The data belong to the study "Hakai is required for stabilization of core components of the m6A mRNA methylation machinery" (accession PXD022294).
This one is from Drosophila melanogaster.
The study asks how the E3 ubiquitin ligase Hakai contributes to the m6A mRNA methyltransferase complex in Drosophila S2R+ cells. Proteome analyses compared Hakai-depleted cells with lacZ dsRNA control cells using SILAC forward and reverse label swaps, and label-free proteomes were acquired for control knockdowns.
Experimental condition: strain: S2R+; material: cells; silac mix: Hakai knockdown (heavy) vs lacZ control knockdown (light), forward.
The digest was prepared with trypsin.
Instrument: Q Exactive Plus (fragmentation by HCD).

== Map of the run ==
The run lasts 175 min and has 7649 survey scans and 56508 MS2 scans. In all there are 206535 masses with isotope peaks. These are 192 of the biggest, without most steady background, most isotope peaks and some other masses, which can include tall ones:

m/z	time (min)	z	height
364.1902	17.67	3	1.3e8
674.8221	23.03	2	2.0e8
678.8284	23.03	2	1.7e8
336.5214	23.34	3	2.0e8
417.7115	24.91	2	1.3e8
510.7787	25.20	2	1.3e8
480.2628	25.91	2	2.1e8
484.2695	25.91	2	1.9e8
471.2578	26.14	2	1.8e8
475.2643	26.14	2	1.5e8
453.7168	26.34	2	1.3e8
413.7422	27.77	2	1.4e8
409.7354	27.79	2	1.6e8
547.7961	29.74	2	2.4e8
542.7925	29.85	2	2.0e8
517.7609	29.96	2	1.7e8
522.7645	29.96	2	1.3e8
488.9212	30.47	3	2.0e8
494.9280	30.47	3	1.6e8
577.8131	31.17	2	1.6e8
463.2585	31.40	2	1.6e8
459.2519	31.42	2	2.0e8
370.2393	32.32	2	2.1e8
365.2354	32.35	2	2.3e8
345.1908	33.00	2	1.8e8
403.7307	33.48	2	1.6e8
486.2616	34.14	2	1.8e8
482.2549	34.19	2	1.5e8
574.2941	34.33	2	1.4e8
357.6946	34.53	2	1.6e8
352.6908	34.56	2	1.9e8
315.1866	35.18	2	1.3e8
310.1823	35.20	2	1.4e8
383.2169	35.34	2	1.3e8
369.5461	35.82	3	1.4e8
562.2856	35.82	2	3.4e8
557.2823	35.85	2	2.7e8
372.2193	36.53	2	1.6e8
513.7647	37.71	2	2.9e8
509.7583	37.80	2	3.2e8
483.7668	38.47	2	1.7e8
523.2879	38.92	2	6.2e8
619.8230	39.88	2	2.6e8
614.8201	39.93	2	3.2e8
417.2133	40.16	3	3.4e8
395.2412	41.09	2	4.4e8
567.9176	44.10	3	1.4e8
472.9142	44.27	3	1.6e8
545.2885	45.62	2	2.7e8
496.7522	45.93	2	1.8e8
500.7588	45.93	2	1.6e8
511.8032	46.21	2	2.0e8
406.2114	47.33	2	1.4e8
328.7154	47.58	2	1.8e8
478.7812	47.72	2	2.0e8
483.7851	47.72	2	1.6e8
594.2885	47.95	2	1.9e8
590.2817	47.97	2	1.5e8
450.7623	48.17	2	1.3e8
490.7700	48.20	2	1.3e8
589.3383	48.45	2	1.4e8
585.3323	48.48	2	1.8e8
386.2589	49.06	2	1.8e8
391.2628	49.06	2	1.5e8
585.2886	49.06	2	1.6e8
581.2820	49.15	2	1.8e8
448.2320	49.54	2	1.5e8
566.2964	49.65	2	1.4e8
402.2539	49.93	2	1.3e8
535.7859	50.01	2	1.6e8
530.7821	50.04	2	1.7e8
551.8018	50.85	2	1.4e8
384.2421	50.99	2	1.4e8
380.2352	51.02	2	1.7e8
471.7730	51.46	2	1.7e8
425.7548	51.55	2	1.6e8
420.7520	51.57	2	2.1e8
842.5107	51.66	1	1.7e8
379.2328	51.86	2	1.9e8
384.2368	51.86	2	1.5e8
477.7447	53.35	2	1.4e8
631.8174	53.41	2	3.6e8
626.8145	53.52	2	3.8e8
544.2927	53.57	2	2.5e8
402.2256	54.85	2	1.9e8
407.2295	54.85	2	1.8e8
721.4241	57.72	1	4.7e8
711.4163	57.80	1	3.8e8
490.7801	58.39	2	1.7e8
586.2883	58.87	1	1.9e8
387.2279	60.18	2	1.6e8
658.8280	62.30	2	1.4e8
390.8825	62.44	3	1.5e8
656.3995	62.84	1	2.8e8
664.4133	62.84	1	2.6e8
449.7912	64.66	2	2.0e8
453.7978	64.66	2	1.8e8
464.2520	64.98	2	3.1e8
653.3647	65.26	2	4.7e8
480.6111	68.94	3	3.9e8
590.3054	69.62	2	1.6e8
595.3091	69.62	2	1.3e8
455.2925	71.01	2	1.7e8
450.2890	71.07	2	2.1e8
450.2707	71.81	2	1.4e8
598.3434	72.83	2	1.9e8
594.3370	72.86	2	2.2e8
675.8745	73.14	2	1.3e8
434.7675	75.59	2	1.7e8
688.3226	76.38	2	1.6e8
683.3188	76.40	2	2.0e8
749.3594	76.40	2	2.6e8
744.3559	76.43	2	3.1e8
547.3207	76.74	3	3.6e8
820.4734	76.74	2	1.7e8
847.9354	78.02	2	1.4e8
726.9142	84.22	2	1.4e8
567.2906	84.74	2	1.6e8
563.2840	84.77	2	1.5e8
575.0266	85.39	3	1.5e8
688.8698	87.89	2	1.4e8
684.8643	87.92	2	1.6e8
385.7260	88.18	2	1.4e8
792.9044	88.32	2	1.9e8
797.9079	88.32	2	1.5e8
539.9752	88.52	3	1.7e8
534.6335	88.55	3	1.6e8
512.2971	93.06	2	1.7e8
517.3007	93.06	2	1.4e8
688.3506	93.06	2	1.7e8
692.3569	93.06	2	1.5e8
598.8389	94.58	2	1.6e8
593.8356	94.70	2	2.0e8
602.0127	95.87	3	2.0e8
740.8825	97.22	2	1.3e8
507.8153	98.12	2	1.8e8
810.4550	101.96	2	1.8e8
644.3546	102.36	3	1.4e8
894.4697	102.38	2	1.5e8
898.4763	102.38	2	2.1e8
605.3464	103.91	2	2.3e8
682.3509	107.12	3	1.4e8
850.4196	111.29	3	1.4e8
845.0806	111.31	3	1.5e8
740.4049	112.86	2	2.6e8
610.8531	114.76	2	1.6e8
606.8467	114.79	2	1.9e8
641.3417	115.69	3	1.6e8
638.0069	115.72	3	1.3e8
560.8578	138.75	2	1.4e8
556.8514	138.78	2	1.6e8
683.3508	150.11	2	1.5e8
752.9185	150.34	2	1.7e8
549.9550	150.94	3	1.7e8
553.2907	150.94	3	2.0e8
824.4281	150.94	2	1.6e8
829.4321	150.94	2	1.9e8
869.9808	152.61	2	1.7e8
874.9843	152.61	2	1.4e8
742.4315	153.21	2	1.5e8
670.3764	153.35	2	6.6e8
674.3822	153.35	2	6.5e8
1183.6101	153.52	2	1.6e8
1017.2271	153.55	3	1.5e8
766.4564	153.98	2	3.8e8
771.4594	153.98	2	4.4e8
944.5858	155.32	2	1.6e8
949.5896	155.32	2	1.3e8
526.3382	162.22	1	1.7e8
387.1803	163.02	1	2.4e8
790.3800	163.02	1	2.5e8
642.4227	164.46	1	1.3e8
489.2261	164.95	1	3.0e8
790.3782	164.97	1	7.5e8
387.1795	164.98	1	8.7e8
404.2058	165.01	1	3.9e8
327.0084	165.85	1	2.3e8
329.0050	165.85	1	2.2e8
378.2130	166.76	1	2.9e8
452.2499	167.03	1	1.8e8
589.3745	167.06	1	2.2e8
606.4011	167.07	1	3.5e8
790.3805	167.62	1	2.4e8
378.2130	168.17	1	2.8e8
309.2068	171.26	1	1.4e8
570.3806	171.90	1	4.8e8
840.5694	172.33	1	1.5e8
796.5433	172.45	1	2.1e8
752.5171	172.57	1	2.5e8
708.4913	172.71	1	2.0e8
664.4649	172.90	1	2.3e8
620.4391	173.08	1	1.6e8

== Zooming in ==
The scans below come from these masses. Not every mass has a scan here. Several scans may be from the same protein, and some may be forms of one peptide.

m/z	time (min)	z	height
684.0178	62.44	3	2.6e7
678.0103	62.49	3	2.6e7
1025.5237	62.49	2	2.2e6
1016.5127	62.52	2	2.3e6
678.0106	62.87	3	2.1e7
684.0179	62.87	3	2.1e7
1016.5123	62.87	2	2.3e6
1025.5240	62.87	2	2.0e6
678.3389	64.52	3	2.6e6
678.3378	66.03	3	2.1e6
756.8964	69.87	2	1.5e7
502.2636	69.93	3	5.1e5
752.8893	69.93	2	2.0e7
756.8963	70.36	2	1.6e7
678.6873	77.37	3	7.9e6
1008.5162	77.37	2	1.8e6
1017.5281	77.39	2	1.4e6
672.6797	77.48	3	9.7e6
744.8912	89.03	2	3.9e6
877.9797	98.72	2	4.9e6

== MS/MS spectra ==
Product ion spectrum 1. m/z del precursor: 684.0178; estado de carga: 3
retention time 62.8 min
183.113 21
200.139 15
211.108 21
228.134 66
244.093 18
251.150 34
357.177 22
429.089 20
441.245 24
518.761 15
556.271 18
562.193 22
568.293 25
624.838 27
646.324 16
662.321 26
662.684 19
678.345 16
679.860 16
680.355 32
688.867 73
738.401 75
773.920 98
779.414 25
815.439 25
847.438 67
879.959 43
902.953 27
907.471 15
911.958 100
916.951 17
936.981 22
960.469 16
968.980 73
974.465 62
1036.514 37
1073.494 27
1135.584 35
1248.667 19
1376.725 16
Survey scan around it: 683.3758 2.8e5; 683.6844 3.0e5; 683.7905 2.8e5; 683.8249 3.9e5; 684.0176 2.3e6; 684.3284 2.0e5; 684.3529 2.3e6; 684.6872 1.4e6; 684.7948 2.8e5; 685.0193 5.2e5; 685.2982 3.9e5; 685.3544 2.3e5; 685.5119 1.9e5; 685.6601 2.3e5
Assignment: INEM(ox)AVQIVEQSK(+8)DQQR(+10)
Match confidence: high
Protein: T-complex protein 1 subunit eta (CCT7, Q9VHL2)
Labelled peaks: [(441.245, "y3"), (556.271, "y4"), (779.414, "y6"), (907.471, "y7"), (1036.514, "y8"), (518.761, "y8++"), (1135.584, "y9"), (568.293, "y9++"), (1248.667, "y10"), (624.838, "y10++"), (1376.725, "y11"), (688.867, "y11++"), (738.401, "y12++"), (773.920, "y13++"), (847.438, "y14++"), (911.958, "y15++"), (968.980, "y16++"), (646.324, "y16+++"), (228.134, "b2"), (357.177, "b3"), (679.860, "y11-H2O++"), (680.355, "y11-NH3++"), (815.439, "y14-CH4SO++"), (879.959, "y15-CH4SO++"), (902.953, "y15-H2O++"), (936.981, "y16-CH4SO++"), (960.469, "y16-NH3++"), (211.108, "b2-NH3"), (200.139, "a2"), (662.684, "parent-CH4SO+++"), (678.345, "parent-NH3+++"), (244.093, "int(NE)")]

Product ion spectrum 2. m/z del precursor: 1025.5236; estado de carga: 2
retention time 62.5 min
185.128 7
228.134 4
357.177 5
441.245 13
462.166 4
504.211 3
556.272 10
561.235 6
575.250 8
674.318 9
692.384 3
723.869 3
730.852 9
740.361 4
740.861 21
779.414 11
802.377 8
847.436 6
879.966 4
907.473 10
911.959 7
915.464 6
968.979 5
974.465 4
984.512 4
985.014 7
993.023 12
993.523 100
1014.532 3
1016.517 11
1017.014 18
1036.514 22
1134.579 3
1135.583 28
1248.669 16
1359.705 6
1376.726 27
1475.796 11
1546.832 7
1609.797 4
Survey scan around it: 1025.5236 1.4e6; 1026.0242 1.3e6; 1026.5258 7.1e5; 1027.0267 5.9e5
Same neutral mass as scan 1, at another charge and at about the same time. Recurring here: scan 1's y7, y8, y9, y10, y11, y14++, y15++ and y16++.
Assignment: INEM(ox)AVQIVEQSK(+8)DQQR(+10)
Match confidence: high
Protein: T-complex protein 1 subunit eta (CCT7, Q9VHL2)
Labelled peaks: [(185.128, "y1"), (441.245, "y3"), (556.272, "y4"), (692.384, "y5"), (779.414, "y6"), (907.473, "y7"), (1036.514, "y8"), (1135.583, "y9"), (1248.669, "y10"), (1376.726, "y11"), (1475.796, "y12"), (1546.832, "y13"), (847.436, "y14++"), (911.959, "y15++"), (968.979, "y16++"), (228.134, "b2"), (357.177, "b3"), (504.211, "b4"), (575.250, "b5"), (674.318, "b6"), (802.377, "b7"), (915.464, "b8"), (1014.532, "b9"), (1609.797, "b14"), (1359.705, "y11-NH3"), (993.523, "parent-CH4SO++"), (1016.517, "parent-H2O++"), (1017.014, "parent-NH3++"), (462.166, "int(NEM(ox)A)")]

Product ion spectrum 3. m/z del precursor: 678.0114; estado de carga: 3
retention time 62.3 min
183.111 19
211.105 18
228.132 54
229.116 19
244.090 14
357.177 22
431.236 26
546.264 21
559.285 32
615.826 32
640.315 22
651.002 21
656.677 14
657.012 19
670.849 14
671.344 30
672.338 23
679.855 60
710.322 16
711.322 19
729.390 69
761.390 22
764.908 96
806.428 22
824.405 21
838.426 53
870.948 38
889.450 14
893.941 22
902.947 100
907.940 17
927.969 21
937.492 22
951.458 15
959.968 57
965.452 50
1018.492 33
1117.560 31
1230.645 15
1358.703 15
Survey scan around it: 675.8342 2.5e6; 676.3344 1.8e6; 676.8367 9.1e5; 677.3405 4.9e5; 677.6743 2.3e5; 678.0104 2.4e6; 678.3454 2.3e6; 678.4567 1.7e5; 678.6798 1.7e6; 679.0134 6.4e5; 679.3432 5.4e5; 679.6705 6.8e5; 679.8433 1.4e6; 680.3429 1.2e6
Against scan 1, the neutral mass is about 18.02 Da lighter. Shared peaks include scan 1's b2 and b3. Moved by the same mass, divided by the ion's charge: scan 1's y6 to 761.390, y7 to 889.450, y8 to 1018.492, y9 to 1117.560, y9++ to 559.285.
Assignment: INEM(ox)AVQIVEQSKDQQR
Match confidence: high
Protein: T-complex protein 1 subunit eta (CCT7, Q9VHL2)
Labelled peaks: [(431.236, "y3"), (546.264, "y4"), (761.390, "y6"), (889.450, "y7"), (1018.492, "y8"), (1117.560, "y9"), (559.285, "y9++"), (1230.645, "y10"), (615.826, "y10++"), (1358.703, "y11"), (679.855, "y11++"), (729.390, "y12++"), (764.908, "y13++"), (838.426, "y14++"), (902.947, "y15++"), (959.968, "y16++"), (640.315, "y16+++"), (228.132, "b2"), (357.177, "b3"), (670.849, "y11-H2O++"), (671.344, "y11-NH3++"), (806.428, "y14-CH4SO++"), (870.948, "y15-CH4SO++"), (893.941, "y15-H2O++"), (927.969, "y16-CH4SO++"), (951.458, "y16-NH3++"), (211.105, "b2-NH3"), (656.677, "parent-CH4SO+++"), (672.338, "parent-NH3+++"), (657.012, "parent-CH4SO+++ isotope")]

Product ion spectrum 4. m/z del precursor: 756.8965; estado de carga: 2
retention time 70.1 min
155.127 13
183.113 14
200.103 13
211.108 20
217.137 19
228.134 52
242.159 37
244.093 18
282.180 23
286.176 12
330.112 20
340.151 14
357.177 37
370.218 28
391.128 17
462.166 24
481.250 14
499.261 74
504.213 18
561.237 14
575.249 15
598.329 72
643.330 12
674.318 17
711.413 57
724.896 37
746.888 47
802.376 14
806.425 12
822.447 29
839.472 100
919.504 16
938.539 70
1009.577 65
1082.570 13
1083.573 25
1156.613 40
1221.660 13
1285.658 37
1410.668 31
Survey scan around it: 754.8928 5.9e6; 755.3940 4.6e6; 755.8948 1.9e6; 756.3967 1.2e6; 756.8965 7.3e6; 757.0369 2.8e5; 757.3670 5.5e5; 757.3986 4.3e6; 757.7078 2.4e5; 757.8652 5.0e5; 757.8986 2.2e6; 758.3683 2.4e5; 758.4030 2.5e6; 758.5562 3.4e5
Against scan 3, this peptide measures about 519.23 Da lighter. Shared peaks include scan 3's b2 and b3. Moved by the same mass: that scan's y6 to 242.159 (y2 here), y7 to 370.218 (y3 here), y8 to 499.261 (y4 here), y9 to 598.329 (y5 here), y10 to 711.413 (y6 here).
Assignment: INEM(ox)AVQIVEQSK(+8)
Match confidence: high
Protein: T-complex protein 1 subunit eta (CCT7, Q9VHL2)
Labelled peaks: [(155.127, "y1"), (242.159, "y2"), (370.218, "y3"), (499.261, "y4"), (598.329, "y5"), (711.413, "y6"), (839.472, "y7"), (938.539, "y8"), (1009.577, "y9"), (1156.613, "y10"), (1285.658, "y11"), (643.330, "y11++"), (228.134, "b2"), (357.177, "b3"), (504.213, "b4"), (575.249, "b5"), (674.318, "b6"), (802.376, "b7"), (481.250, "y4-H2O"), (822.447, "y7-NH3"), (1221.660, "y11-CH4SO"), (211.108, "b2-NH3"), (340.151, "b3-NH3"), (724.896, "parent-CH4SO++"), (244.093, "int(NE)"), (391.128, "int(NEM(ox))"), (462.166, "int(NEM(ox)A)")]

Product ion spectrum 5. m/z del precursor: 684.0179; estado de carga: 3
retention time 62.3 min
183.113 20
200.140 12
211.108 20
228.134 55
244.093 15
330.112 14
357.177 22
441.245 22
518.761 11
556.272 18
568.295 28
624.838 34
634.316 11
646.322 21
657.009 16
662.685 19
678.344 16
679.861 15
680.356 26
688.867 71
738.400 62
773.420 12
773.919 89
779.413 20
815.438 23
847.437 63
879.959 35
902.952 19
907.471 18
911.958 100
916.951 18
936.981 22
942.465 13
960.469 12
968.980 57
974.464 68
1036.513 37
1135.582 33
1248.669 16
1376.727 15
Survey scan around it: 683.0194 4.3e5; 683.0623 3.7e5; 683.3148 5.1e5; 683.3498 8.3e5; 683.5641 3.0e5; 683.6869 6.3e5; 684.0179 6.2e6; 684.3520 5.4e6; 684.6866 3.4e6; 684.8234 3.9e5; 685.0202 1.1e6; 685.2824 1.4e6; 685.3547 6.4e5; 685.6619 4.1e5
Same precursor as scan 1 and at about the same time. Recurring here: that scan's y11, y11++, y12++, y13++, y14++, y15++, y16++ and y16+++.
Assignment: INEM(ox)AVQIVEQSK(+8)DQQR(+10)
Match confidence: high
Protein: T-complex protein 1 subunit eta (CCT7, Q9VHL2)
Labelled peaks: [(441.245, "y3"), (556.272, "y4"), (779.413, "y6"), (907.471, "y7"), (1036.513, "y8"), (518.761, "y8++"), (1135.582, "y9"), (568.295, "y9++"), (1248.669, "y10"), (624.838, "y10++"), (1376.727, "y11"), (688.867, "y11++"), (738.400, "y12++"), (773.919, "y13++"), (847.437, "y14++"), (911.958, "y15++"), (968.980, "y16++"), (646.322, "y16+++"), (228.134, "b2"), (357.177, "b3"), (679.861, "y11-H2O++"), (680.356, "y11-NH3++"), (815.438, "y14-CH4SO++"), (879.959, "y15-CH4SO++"), (902.952, "y15-H2O++"), (936.981, "y16-CH4SO++"), (960.469, "y16-NH3++"), (211.108, "b2-NH3"), (200.140, "a2"), (662.685, "parent-CH4SO+++"), (678.344, "parent-NH3+++"), (244.093, "int(NE)")]

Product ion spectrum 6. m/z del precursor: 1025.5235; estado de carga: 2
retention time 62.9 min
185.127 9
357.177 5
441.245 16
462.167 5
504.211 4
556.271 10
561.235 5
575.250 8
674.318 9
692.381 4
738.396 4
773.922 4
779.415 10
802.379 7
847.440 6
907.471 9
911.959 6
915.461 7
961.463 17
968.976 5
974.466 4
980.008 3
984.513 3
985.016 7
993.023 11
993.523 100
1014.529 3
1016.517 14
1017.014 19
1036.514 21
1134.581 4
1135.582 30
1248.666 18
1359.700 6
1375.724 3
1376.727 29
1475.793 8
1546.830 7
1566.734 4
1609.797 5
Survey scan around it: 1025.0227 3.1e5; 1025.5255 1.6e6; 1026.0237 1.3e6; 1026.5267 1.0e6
Same precursor as scan 2 and at about the same time. The peaks in common include that scan's y9, y10, y11, y12, y13, y14++, y15++ and y16++.
Assignment: INEM(ox)AVQIVEQSK(+8)DQQR(+10)
Match confidence: high
Protein: T-complex protein 1 subunit eta (CCT7, Q9VHL2)
Labelled peaks: [(185.127, "y1"), (441.245, "y3"), (556.271, "y4"), (692.381, "y5"), (779.415, "y6"), (907.471, "y7"), (1036.514, "y8"), (1135.582, "y9"), (1248.666, "y10"), (1376.727, "y11"), (1475.793, "y12"), (738.396, "y12++"), (1546.830, "y13"), (773.922, "y13++"), (847.440, "y14++"), (911.959, "y15++"), (968.976, "y16++"), (357.177, "b3"), (504.211, "b4"), (575.250, "b5"), (674.318, "b6"), (802.379, "b7"), (915.461, "b8"), (1014.529, "b9"), (1609.797, "b14"), (1359.700, "y11-NH3"), (993.523, "parent-CH4SO++"), (1016.517, "parent-H2O++"), (1017.014, "parent-NH3++"), (462.167, "int(NEM(ox)A)")]

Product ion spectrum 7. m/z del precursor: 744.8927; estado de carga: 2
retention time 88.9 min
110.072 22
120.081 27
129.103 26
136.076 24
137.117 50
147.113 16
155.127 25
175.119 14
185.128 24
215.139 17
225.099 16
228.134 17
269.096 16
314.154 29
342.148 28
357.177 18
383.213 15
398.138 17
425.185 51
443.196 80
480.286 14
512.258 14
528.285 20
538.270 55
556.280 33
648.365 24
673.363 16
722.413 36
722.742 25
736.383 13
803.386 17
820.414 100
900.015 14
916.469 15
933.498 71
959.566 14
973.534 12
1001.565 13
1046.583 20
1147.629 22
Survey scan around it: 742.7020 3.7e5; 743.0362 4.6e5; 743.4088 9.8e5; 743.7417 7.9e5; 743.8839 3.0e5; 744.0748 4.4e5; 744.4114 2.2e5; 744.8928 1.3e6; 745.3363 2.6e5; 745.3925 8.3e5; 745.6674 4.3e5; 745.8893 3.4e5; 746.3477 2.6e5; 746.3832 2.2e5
Assignment: INEMAVQIVEQSK
Match confidence: fairly high
Protein: T-complex protein 1 subunit eta (CCT7, Q9VHL2)
Labelled peaks: [(147.113, "y1"), (1001.565, "y9"), (228.134, "b2"), (357.177, "b3"), (129.103, "y1-H2O"), (736.383, "parent-NH3++")]

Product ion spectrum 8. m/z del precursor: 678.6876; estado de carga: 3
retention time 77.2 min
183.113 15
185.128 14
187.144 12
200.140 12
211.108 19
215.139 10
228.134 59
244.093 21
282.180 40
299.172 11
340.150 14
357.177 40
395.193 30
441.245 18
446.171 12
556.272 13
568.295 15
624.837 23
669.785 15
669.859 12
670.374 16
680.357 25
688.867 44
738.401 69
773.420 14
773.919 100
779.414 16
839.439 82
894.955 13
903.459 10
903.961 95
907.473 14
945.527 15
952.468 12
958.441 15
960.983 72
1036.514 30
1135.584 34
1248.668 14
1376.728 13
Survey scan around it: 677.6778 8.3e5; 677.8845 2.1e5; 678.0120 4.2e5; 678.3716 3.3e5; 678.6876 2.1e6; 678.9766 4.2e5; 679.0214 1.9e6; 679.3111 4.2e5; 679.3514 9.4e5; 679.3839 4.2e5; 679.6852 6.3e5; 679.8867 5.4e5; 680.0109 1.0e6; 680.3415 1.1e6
Against scan 1, the neutral mass is about 15.99 Da lighter. Recurring here: that scan's y9, y9++, y10, y10++, y11, y11++, y12++ and y13++. Moved by the same mass, divided by the ion's charge: scan 1's y14++ to 839.439, y15++ to 903.961, y16++ to 960.983.
Assignment: INEMAVQIVEQSK(+8)DQQR(+10)
Match confidence: high
Protein: T-complex protein 1 subunit eta (CCT7, Q9VHL2)
Labelled peaks: [(185.128, "y1"), (441.245, "y3"), (556.272, "y4"), (779.414, "y6"), (907.473, "y7"), (1036.514, "y8"), (1135.584, "y9"), (568.295, "y9++"), (1248.668, "y10"), (624.837, "y10++"), (1376.728, "y11"), (688.867, "y11++"), (738.401, "y12++"), (773.919, "y13++"), (839.439, "y14++"), (903.961, "y15++"), (960.983, "y16++"), (228.134, "b2"), (357.177, "b3"), (680.357, "y11-NH3++"), (894.955, "y15-H2O++"), (952.468, "y16-NH3++"), (211.108, "b2-NH3"), (340.150, "b3-NH3"), (200.140, "a2"), (244.093, "int(NE)"), (299.172, "int(AVQ)"), (446.171, "int(NEMA)")]

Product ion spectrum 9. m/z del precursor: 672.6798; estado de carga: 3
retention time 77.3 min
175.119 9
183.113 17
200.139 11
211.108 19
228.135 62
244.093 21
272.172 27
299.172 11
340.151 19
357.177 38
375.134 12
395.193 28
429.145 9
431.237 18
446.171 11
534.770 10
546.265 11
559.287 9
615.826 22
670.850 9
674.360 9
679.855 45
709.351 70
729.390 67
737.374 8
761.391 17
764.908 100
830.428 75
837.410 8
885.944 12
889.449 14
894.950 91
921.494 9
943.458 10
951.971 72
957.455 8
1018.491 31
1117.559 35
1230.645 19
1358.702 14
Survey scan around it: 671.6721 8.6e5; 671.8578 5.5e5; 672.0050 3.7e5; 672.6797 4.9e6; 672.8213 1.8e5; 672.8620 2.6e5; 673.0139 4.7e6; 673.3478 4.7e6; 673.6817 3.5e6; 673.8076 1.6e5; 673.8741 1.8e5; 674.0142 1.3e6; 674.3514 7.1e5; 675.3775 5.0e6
Compared with scan 3, the neutral mass is about 15.99 Da lighter. Shared peaks include that scan's y9, y9++, y10, y10++, y11, y11++, y12++ and y13++. Shifted by that mass, divided by the ion's charge: scan 3's y14++ to 830.428, y15++ to 894.950, y16++ to 951.971.
Assignment: INEMAVQIVEQSKDQQR
Match confidence: high
Protein: T-complex protein 1 subunit eta (CCT7, Q9VHL2)
Labelled peaks: [(175.119, "y1"), (431.237, "y3"), (546.265, "y4"), (674.360, "y5"), (761.391, "y6"), (889.449, "y7"), (1018.491, "y8"), (1117.559, "y9"), (559.287, "y9++"), (1230.645, "y10"), (615.826, "y10++"), (1358.702, "y11"), (679.855, "y11++"), (729.390, "y12++"), (764.908, "y13++"), (830.428, "y14++"), (894.950, "y15++"), (951.971, "y16++"), (228.135, "b2"), (357.177, "b3"), (670.850, "y11-H2O++"), (885.944, "y15-H2O++"), (943.458, "y16-NH3++"), (211.108, "b2-NH3"), (340.151, "b3-NH3"), (200.139, "a2"), (244.093, "int(NE)"), (299.172, "int(AVQ)"), (375.134, "int(NEM)"), (446.171, "int(NEMA)")]

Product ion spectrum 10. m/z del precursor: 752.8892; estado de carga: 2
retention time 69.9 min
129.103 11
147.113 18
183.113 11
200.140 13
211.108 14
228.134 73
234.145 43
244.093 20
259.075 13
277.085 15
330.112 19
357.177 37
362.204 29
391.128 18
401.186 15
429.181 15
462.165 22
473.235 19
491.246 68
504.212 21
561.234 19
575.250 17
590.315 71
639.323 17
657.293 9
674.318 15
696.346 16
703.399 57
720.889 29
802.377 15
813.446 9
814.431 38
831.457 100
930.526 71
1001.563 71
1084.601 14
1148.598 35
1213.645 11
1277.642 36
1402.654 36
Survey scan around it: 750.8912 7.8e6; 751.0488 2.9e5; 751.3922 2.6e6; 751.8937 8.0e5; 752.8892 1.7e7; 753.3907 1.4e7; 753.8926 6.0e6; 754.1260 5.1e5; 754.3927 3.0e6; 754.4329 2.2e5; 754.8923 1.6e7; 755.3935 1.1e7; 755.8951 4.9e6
Against scan 4, this peptide measures about 8.01 Da lighter. The peaks in common include scan 4's b2, b3, b4, b5, b6 and b7. Shifted by that mass: that scan's y1 to 147.113, y2 to 234.145, y3 to 362.204, y4 to 491.246, y5 to 590.315.
Assignment: INEM(ox)AVQIVEQSK
Match confidence: high
Protein: T-complex protein 1 subunit eta (CCT7, Q9VHL2)
Labelled peaks: [(147.113, "y1"), (234.145, "y2"), (362.204, "y3"), (491.246, "y4"), (590.315, "y5"), (703.399, "y6"), (831.457, "y7"), (930.526, "y8"), (1001.563, "y9"), (1148.598, "y10"), (1277.642, "y11"), (639.323, "y11++"), (696.346, "y12++"), (228.134, "b2"), (357.177, "b3"), (504.212, "b4"), (575.250, "b5"), (674.318, "b6"), (802.377, "b7"), (129.103, "y1-H2O"), (473.235, "y4-H2O"), (813.446, "y7-H2O"), (814.431, "y7-NH3"), (1084.601, "y10-CH4SO"), (1213.645, "y11-CH4SO"), (211.108, "b2-NH3"), (657.293, "b6-NH3"), (200.140, "a2"), (720.889, "parent-CH4SO++"), (244.093, "int(NE)"), (259.075, "int(EM(ox)-H2O)"), (277.085, "int(EM(ox))"), (391.128, "int(NEM(ox))"), (462.165, "int(NEM(ox)A)")]

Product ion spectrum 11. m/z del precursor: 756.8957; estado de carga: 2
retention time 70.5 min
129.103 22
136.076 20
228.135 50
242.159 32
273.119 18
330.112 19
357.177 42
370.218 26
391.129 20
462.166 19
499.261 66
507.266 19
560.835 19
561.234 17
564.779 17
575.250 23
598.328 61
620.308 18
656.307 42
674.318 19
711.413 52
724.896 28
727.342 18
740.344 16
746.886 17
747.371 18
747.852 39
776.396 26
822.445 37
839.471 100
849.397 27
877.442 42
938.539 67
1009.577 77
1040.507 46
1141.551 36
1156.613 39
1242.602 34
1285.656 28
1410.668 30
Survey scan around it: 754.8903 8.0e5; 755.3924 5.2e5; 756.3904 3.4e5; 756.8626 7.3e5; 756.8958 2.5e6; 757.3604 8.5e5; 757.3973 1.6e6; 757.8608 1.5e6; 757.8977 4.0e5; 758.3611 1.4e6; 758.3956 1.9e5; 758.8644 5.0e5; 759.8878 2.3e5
The same precursor as scan 4 and at about the same time. Recurring here: that scan's y4, y5, y6, y7, y8, y9, y10 and y11.
Assignment: INEM(ox)AVQIVEQSK(+8)
Match confidence: high
Protein: T-complex protein 1 subunit eta (CCT7, Q9VHL2)
Labelled peaks: [(242.159, "y2"), (370.218, "y3"), (499.261, "y4"), (598.328, "y5"), (711.413, "y6"), (839.471, "y7"), (938.539, "y8"), (1009.577, "y9"), (1156.613, "y10"), (1285.656, "y11"), (228.135, "b2"), (357.177, "b3"), (575.250, "b5"), (674.318, "b6"), (822.445, "y7-NH3"), (656.307, "b6-H2O"), (724.896, "parent-CH4SO++"), (391.129, "int(NEM(ox))"), (462.166, "int(NEM(ox)A)")]

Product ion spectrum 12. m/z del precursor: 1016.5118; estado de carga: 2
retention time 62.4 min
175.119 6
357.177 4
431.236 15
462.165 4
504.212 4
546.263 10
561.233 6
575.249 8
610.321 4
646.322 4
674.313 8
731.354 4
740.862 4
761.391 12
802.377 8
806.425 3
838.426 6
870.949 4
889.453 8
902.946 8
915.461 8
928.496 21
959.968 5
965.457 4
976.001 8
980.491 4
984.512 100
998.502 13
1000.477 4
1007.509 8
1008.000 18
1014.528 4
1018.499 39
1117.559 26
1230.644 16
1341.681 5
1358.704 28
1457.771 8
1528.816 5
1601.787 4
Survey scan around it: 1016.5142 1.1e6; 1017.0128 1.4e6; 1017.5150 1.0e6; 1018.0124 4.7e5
Same neutral mass as scan 3, at another charge and at about the same time. Shared peaks include that scan's y7, y8, y9, y10, y11, y14++, y15++ and y16++.
Assignment: INEM(ox)AVQIVEQSKDQQR
Match confidence: high
Protein: T-complex protein 1 subunit eta (CCT7, Q9VHL2)
Labelled peaks: [(175.119, "y1"), (431.236, "y3"), (546.263, "y4"), (761.391, "y6"), (889.453, "y7"), (1018.499, "y8"), (1117.559, "y9"), (1230.644, "y10"), (1358.704, "y11"), (1457.771, "y12"), (1528.816, "y13"), (838.426, "y14++"), (902.946, "y15++"), (959.968, "y16++"), (357.177, "b3"), (504.212, "b4"), (575.249, "b5"), (674.313, "b6"), (802.377, "b7"), (915.461, "b8"), (1014.528, "b9"), (1601.787, "b14"), (1000.477, "y8-H2O"), (1341.681, "y11-NH3"), (806.425, "y14-CH4SO++"), (870.949, "y15-CH4SO++"), (610.321, "b6-CH4SO"), (646.322, "a6"), (984.512, "parent-CH4SO++"), (1007.509, "parent-H2O++"), (1008.000, "parent-NH3++"), (462.165, "int(NEM(ox)A)")]

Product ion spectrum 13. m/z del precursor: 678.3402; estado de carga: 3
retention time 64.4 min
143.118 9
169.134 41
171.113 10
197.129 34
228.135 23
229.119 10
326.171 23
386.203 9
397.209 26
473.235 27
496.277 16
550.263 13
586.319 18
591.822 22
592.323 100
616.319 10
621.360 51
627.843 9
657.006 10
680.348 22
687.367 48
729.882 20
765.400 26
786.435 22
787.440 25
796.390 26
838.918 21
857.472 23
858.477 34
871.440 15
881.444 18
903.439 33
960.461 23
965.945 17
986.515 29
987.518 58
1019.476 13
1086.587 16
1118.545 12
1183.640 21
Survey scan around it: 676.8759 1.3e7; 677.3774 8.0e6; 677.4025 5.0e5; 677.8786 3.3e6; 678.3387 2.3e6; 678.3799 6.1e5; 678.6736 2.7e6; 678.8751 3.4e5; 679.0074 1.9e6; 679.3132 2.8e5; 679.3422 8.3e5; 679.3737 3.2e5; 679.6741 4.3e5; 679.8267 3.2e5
Assignment: INEM(ox)AVQIVEQ(deam)SKDQQR
Match confidence: very low
Other possibilities: INEM(ox)AVQIVEQSKDQ(deam)QR [very low]; INEM(ox)AVQIVEQSKDQQ(deam)R [very low]
The site of the modification is ambiguous.
Protein: T-complex protein 1 subunit eta (CCT7, Q9VHL2)
Labelled peaks (first sequence): [(1019.476, "y8"), (1118.545, "y9"), (616.319, "y10++"), (680.348, "y11++"), (729.882, "y12++"), (765.400, "y13++"), (838.918, "y14++"), (903.439, "y15++"), (960.461, "y16++"), (228.135, "b2"), (871.440, "y15-CH4SO++"), (657.006, "parent-CH4SO+++")]

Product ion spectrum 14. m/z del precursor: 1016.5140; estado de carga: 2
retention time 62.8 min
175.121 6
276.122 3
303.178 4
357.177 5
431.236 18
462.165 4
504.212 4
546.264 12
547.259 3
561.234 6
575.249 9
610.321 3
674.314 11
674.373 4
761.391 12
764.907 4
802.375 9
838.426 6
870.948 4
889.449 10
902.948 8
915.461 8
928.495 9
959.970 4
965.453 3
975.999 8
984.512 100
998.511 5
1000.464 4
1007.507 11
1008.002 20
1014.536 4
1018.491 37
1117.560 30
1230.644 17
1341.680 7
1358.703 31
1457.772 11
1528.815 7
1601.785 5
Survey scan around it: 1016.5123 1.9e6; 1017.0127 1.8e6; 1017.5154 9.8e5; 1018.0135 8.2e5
Same neutral mass as scan 3, in a different charge state. The peaks in common include scan 3's y8, y9, y10, y11, y13++, y14++, y15++ and y16++.
Assignment: INEM(ox)AVQIVEQSKDQQR
Match confidence: high
Protein: T-complex protein 1 subunit eta (CCT7, Q9VHL2)
Labelled peaks: [(175.121, "y1"), (303.178, "y2"), (431.236, "y3"), (546.264, "y4"), (761.391, "y6"), (889.449, "y7"), (1018.491, "y8"), (1117.560, "y9"), (1230.644, "y10"), (1358.703, "y11"), (1457.772, "y12"), (1528.815, "y13"), (764.907, "y13++"), (838.426, "y14++"), (902.948, "y15++"), (959.970, "y16++"), (357.177, "b3"), (504.212, "b4"), (575.249, "b5"), (674.314, "b6"), (802.375, "b7"), (915.461, "b8"), (1014.536, "b9"), (1601.785, "b14"), (1341.680, "y11-NH3"), (870.948, "y15-CH4SO++"), (610.321, "b6-CH4SO"), (547.259, "a5"), (984.512, "parent-CH4SO++"), (1007.507, "parent-H2O++"), (1008.002, "parent-NH3++"), (462.165, "int(NEM(ox)A)")]

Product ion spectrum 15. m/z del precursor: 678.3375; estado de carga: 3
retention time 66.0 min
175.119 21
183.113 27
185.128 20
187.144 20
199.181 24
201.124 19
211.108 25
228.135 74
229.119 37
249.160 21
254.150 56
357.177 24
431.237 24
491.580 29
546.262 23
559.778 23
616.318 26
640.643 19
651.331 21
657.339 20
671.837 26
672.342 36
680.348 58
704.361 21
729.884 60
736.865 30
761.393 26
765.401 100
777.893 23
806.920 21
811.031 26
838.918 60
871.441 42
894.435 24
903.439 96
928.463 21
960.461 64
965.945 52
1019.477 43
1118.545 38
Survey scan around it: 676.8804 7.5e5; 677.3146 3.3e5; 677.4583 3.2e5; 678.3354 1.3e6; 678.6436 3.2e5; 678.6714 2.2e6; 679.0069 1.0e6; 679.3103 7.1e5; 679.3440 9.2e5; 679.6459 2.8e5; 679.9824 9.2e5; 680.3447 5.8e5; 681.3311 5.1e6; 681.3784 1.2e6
Against scan 14, this peptide measures about 0.98 Da heavier. Recurring here: that scan's b3, y1, y3, y4 and y6. Shifted by that mass, divided by the ion's charge: scan 14's y8 to 1019.477, y9 to 1118.545, y13++ to 765.401, y14++ to 838.918, y15++ to 903.439.
Assignment: INEM(ox)AVQIVEQ(deam)SKDQQR
Match confidence: fairly high
Protein: T-complex protein 1 subunit eta (CCT7, Q9VHL2)
Labelled peaks: [(175.119, "y1"), (431.237, "y3"), (546.262, "y4"), (761.393, "y6"), (1019.477, "y8"), (1118.545, "y9"), (559.778, "y9++"), (616.318, "y10++"), (680.348, "y11++"), (729.884, "y12++"), (765.401, "y13++"), (838.918, "y14++"), (903.439, "y15++"), (960.461, "y16++"), (640.643, "y16+++"), (228.135, "b2"), (357.177, "b3"), (657.339, "y5-NH3"), (671.837, "y11-NH3++"), (806.920, "y14-CH4SO++"), (871.441, "y15-CH4SO++"), (894.435, "y15-H2O++"), (928.463, "y16-CH4SO++"), (211.108, "b2-NH3"), (201.124, "int(VE-CO)"), (229.119, "int(VE)"), (672.342, "y11-NH3++ isotope")]

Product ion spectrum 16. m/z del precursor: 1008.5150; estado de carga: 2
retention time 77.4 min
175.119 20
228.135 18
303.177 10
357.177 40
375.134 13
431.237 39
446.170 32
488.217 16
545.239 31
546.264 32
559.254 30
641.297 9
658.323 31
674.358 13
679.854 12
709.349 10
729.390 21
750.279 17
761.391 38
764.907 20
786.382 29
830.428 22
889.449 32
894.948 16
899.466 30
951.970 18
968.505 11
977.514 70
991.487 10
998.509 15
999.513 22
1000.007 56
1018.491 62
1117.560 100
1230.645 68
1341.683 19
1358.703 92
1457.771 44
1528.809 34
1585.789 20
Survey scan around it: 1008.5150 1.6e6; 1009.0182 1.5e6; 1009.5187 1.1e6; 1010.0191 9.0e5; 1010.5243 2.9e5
Same neutral mass as scan 9, at another charge and at about the same time. Recurring here: that scan's y10, y11, y11++, y12++, y13++, y14++, y15++ and y16++.
Assignment: INEMAVQIVEQSKDQQR
Match confidence: high
Protein: T-complex protein 1 subunit eta (CCT7, Q9VHL2)
Labelled peaks: [(175.119, "y1"), (303.177, "y2"), (431.237, "y3"), (546.264, "y4"), (674.358, "y5"), (761.391, "y6"), (889.449, "y7"), (1018.491, "y8"), (1117.560, "y9"), (1230.645, "y10"), (1358.703, "y11"), (679.854, "y11++"), (1457.771, "y12"), (729.390, "y12++"), (1528.809, "y13"), (764.907, "y13++"), (830.428, "y14++"), (894.948, "y15++"), (951.970, "y16++"), (228.135, "b2"), (357.177, "b3"), (488.217, "b4"), (559.254, "b5"), (658.323, "b6"), (786.382, "b7"), (899.466, "b8"), (1585.789, "b14"), (1341.683, "y11-NH3"), (641.297, "b6-NH3"), (999.513, "parent-H2O++"), (1000.007, "parent-NH3++"), (375.134, "int(NEM)"), (446.170, "int(NEMA)")]

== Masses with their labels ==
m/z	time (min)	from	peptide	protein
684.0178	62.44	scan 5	INEM(ox)AVQIVEQSK(+8)DQQR(+10)	CCT7
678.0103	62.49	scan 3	INEM(ox)AVQIVEQSKDQQR	CCT7
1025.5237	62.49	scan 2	INEM(ox)AVQIVEQSK(+8)DQQR(+10)	CCT7
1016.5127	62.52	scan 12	INEM(ox)AVQIVEQSKDQQR	CCT7
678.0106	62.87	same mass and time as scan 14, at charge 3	INEM(ox)AVQIVEQSKDQQR	CCT7
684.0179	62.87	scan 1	INEM(ox)AVQIVEQSK(+8)DQQR(+10)	CCT7
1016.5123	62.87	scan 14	INEM(ox)AVQIVEQSKDQQR	CCT7
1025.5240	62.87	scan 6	INEM(ox)AVQIVEQSK(+8)DQQR(+10)	CCT7
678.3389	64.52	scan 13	INEM(ox)AVQIVEQ(deam)SKDQQR (site uncertain)	CCT7
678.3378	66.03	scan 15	INEM(ox)AVQIVEQ(deam)SKDQQR	CCT7
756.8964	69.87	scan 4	INEM(ox)AVQIVEQSK(+8)	CCT7
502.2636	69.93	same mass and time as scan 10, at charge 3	INEM(ox)AVQIVEQSK	CCT7
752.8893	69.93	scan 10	INEM(ox)AVQIVEQSK	CCT7
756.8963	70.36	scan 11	INEM(ox)AVQIVEQSK(+8)	CCT7
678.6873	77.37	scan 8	INEMAVQIVEQSK(+8)DQQR(+10)	CCT7
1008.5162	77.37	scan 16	INEMAVQIVEQSKDQQR	CCT7
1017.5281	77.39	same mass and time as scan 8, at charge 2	INEMAVQIVEQSK(+8)DQQR(+10)	CCT7
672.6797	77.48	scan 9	INEMAVQIVEQSKDQQR	CCT7
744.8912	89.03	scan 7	INEMAVQIVEQSK	CCT7
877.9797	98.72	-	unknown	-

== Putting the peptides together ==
- Scans 1, 2, 3, 4, 5, 6, 7, 8, 9, 10, 11, 12, 13, 14, 15 and 16: 2 peptides of T-complex protein 1 subunit eta (CCT7, Q9VHL2). These scans cover residues 135-151 of its 544 residues.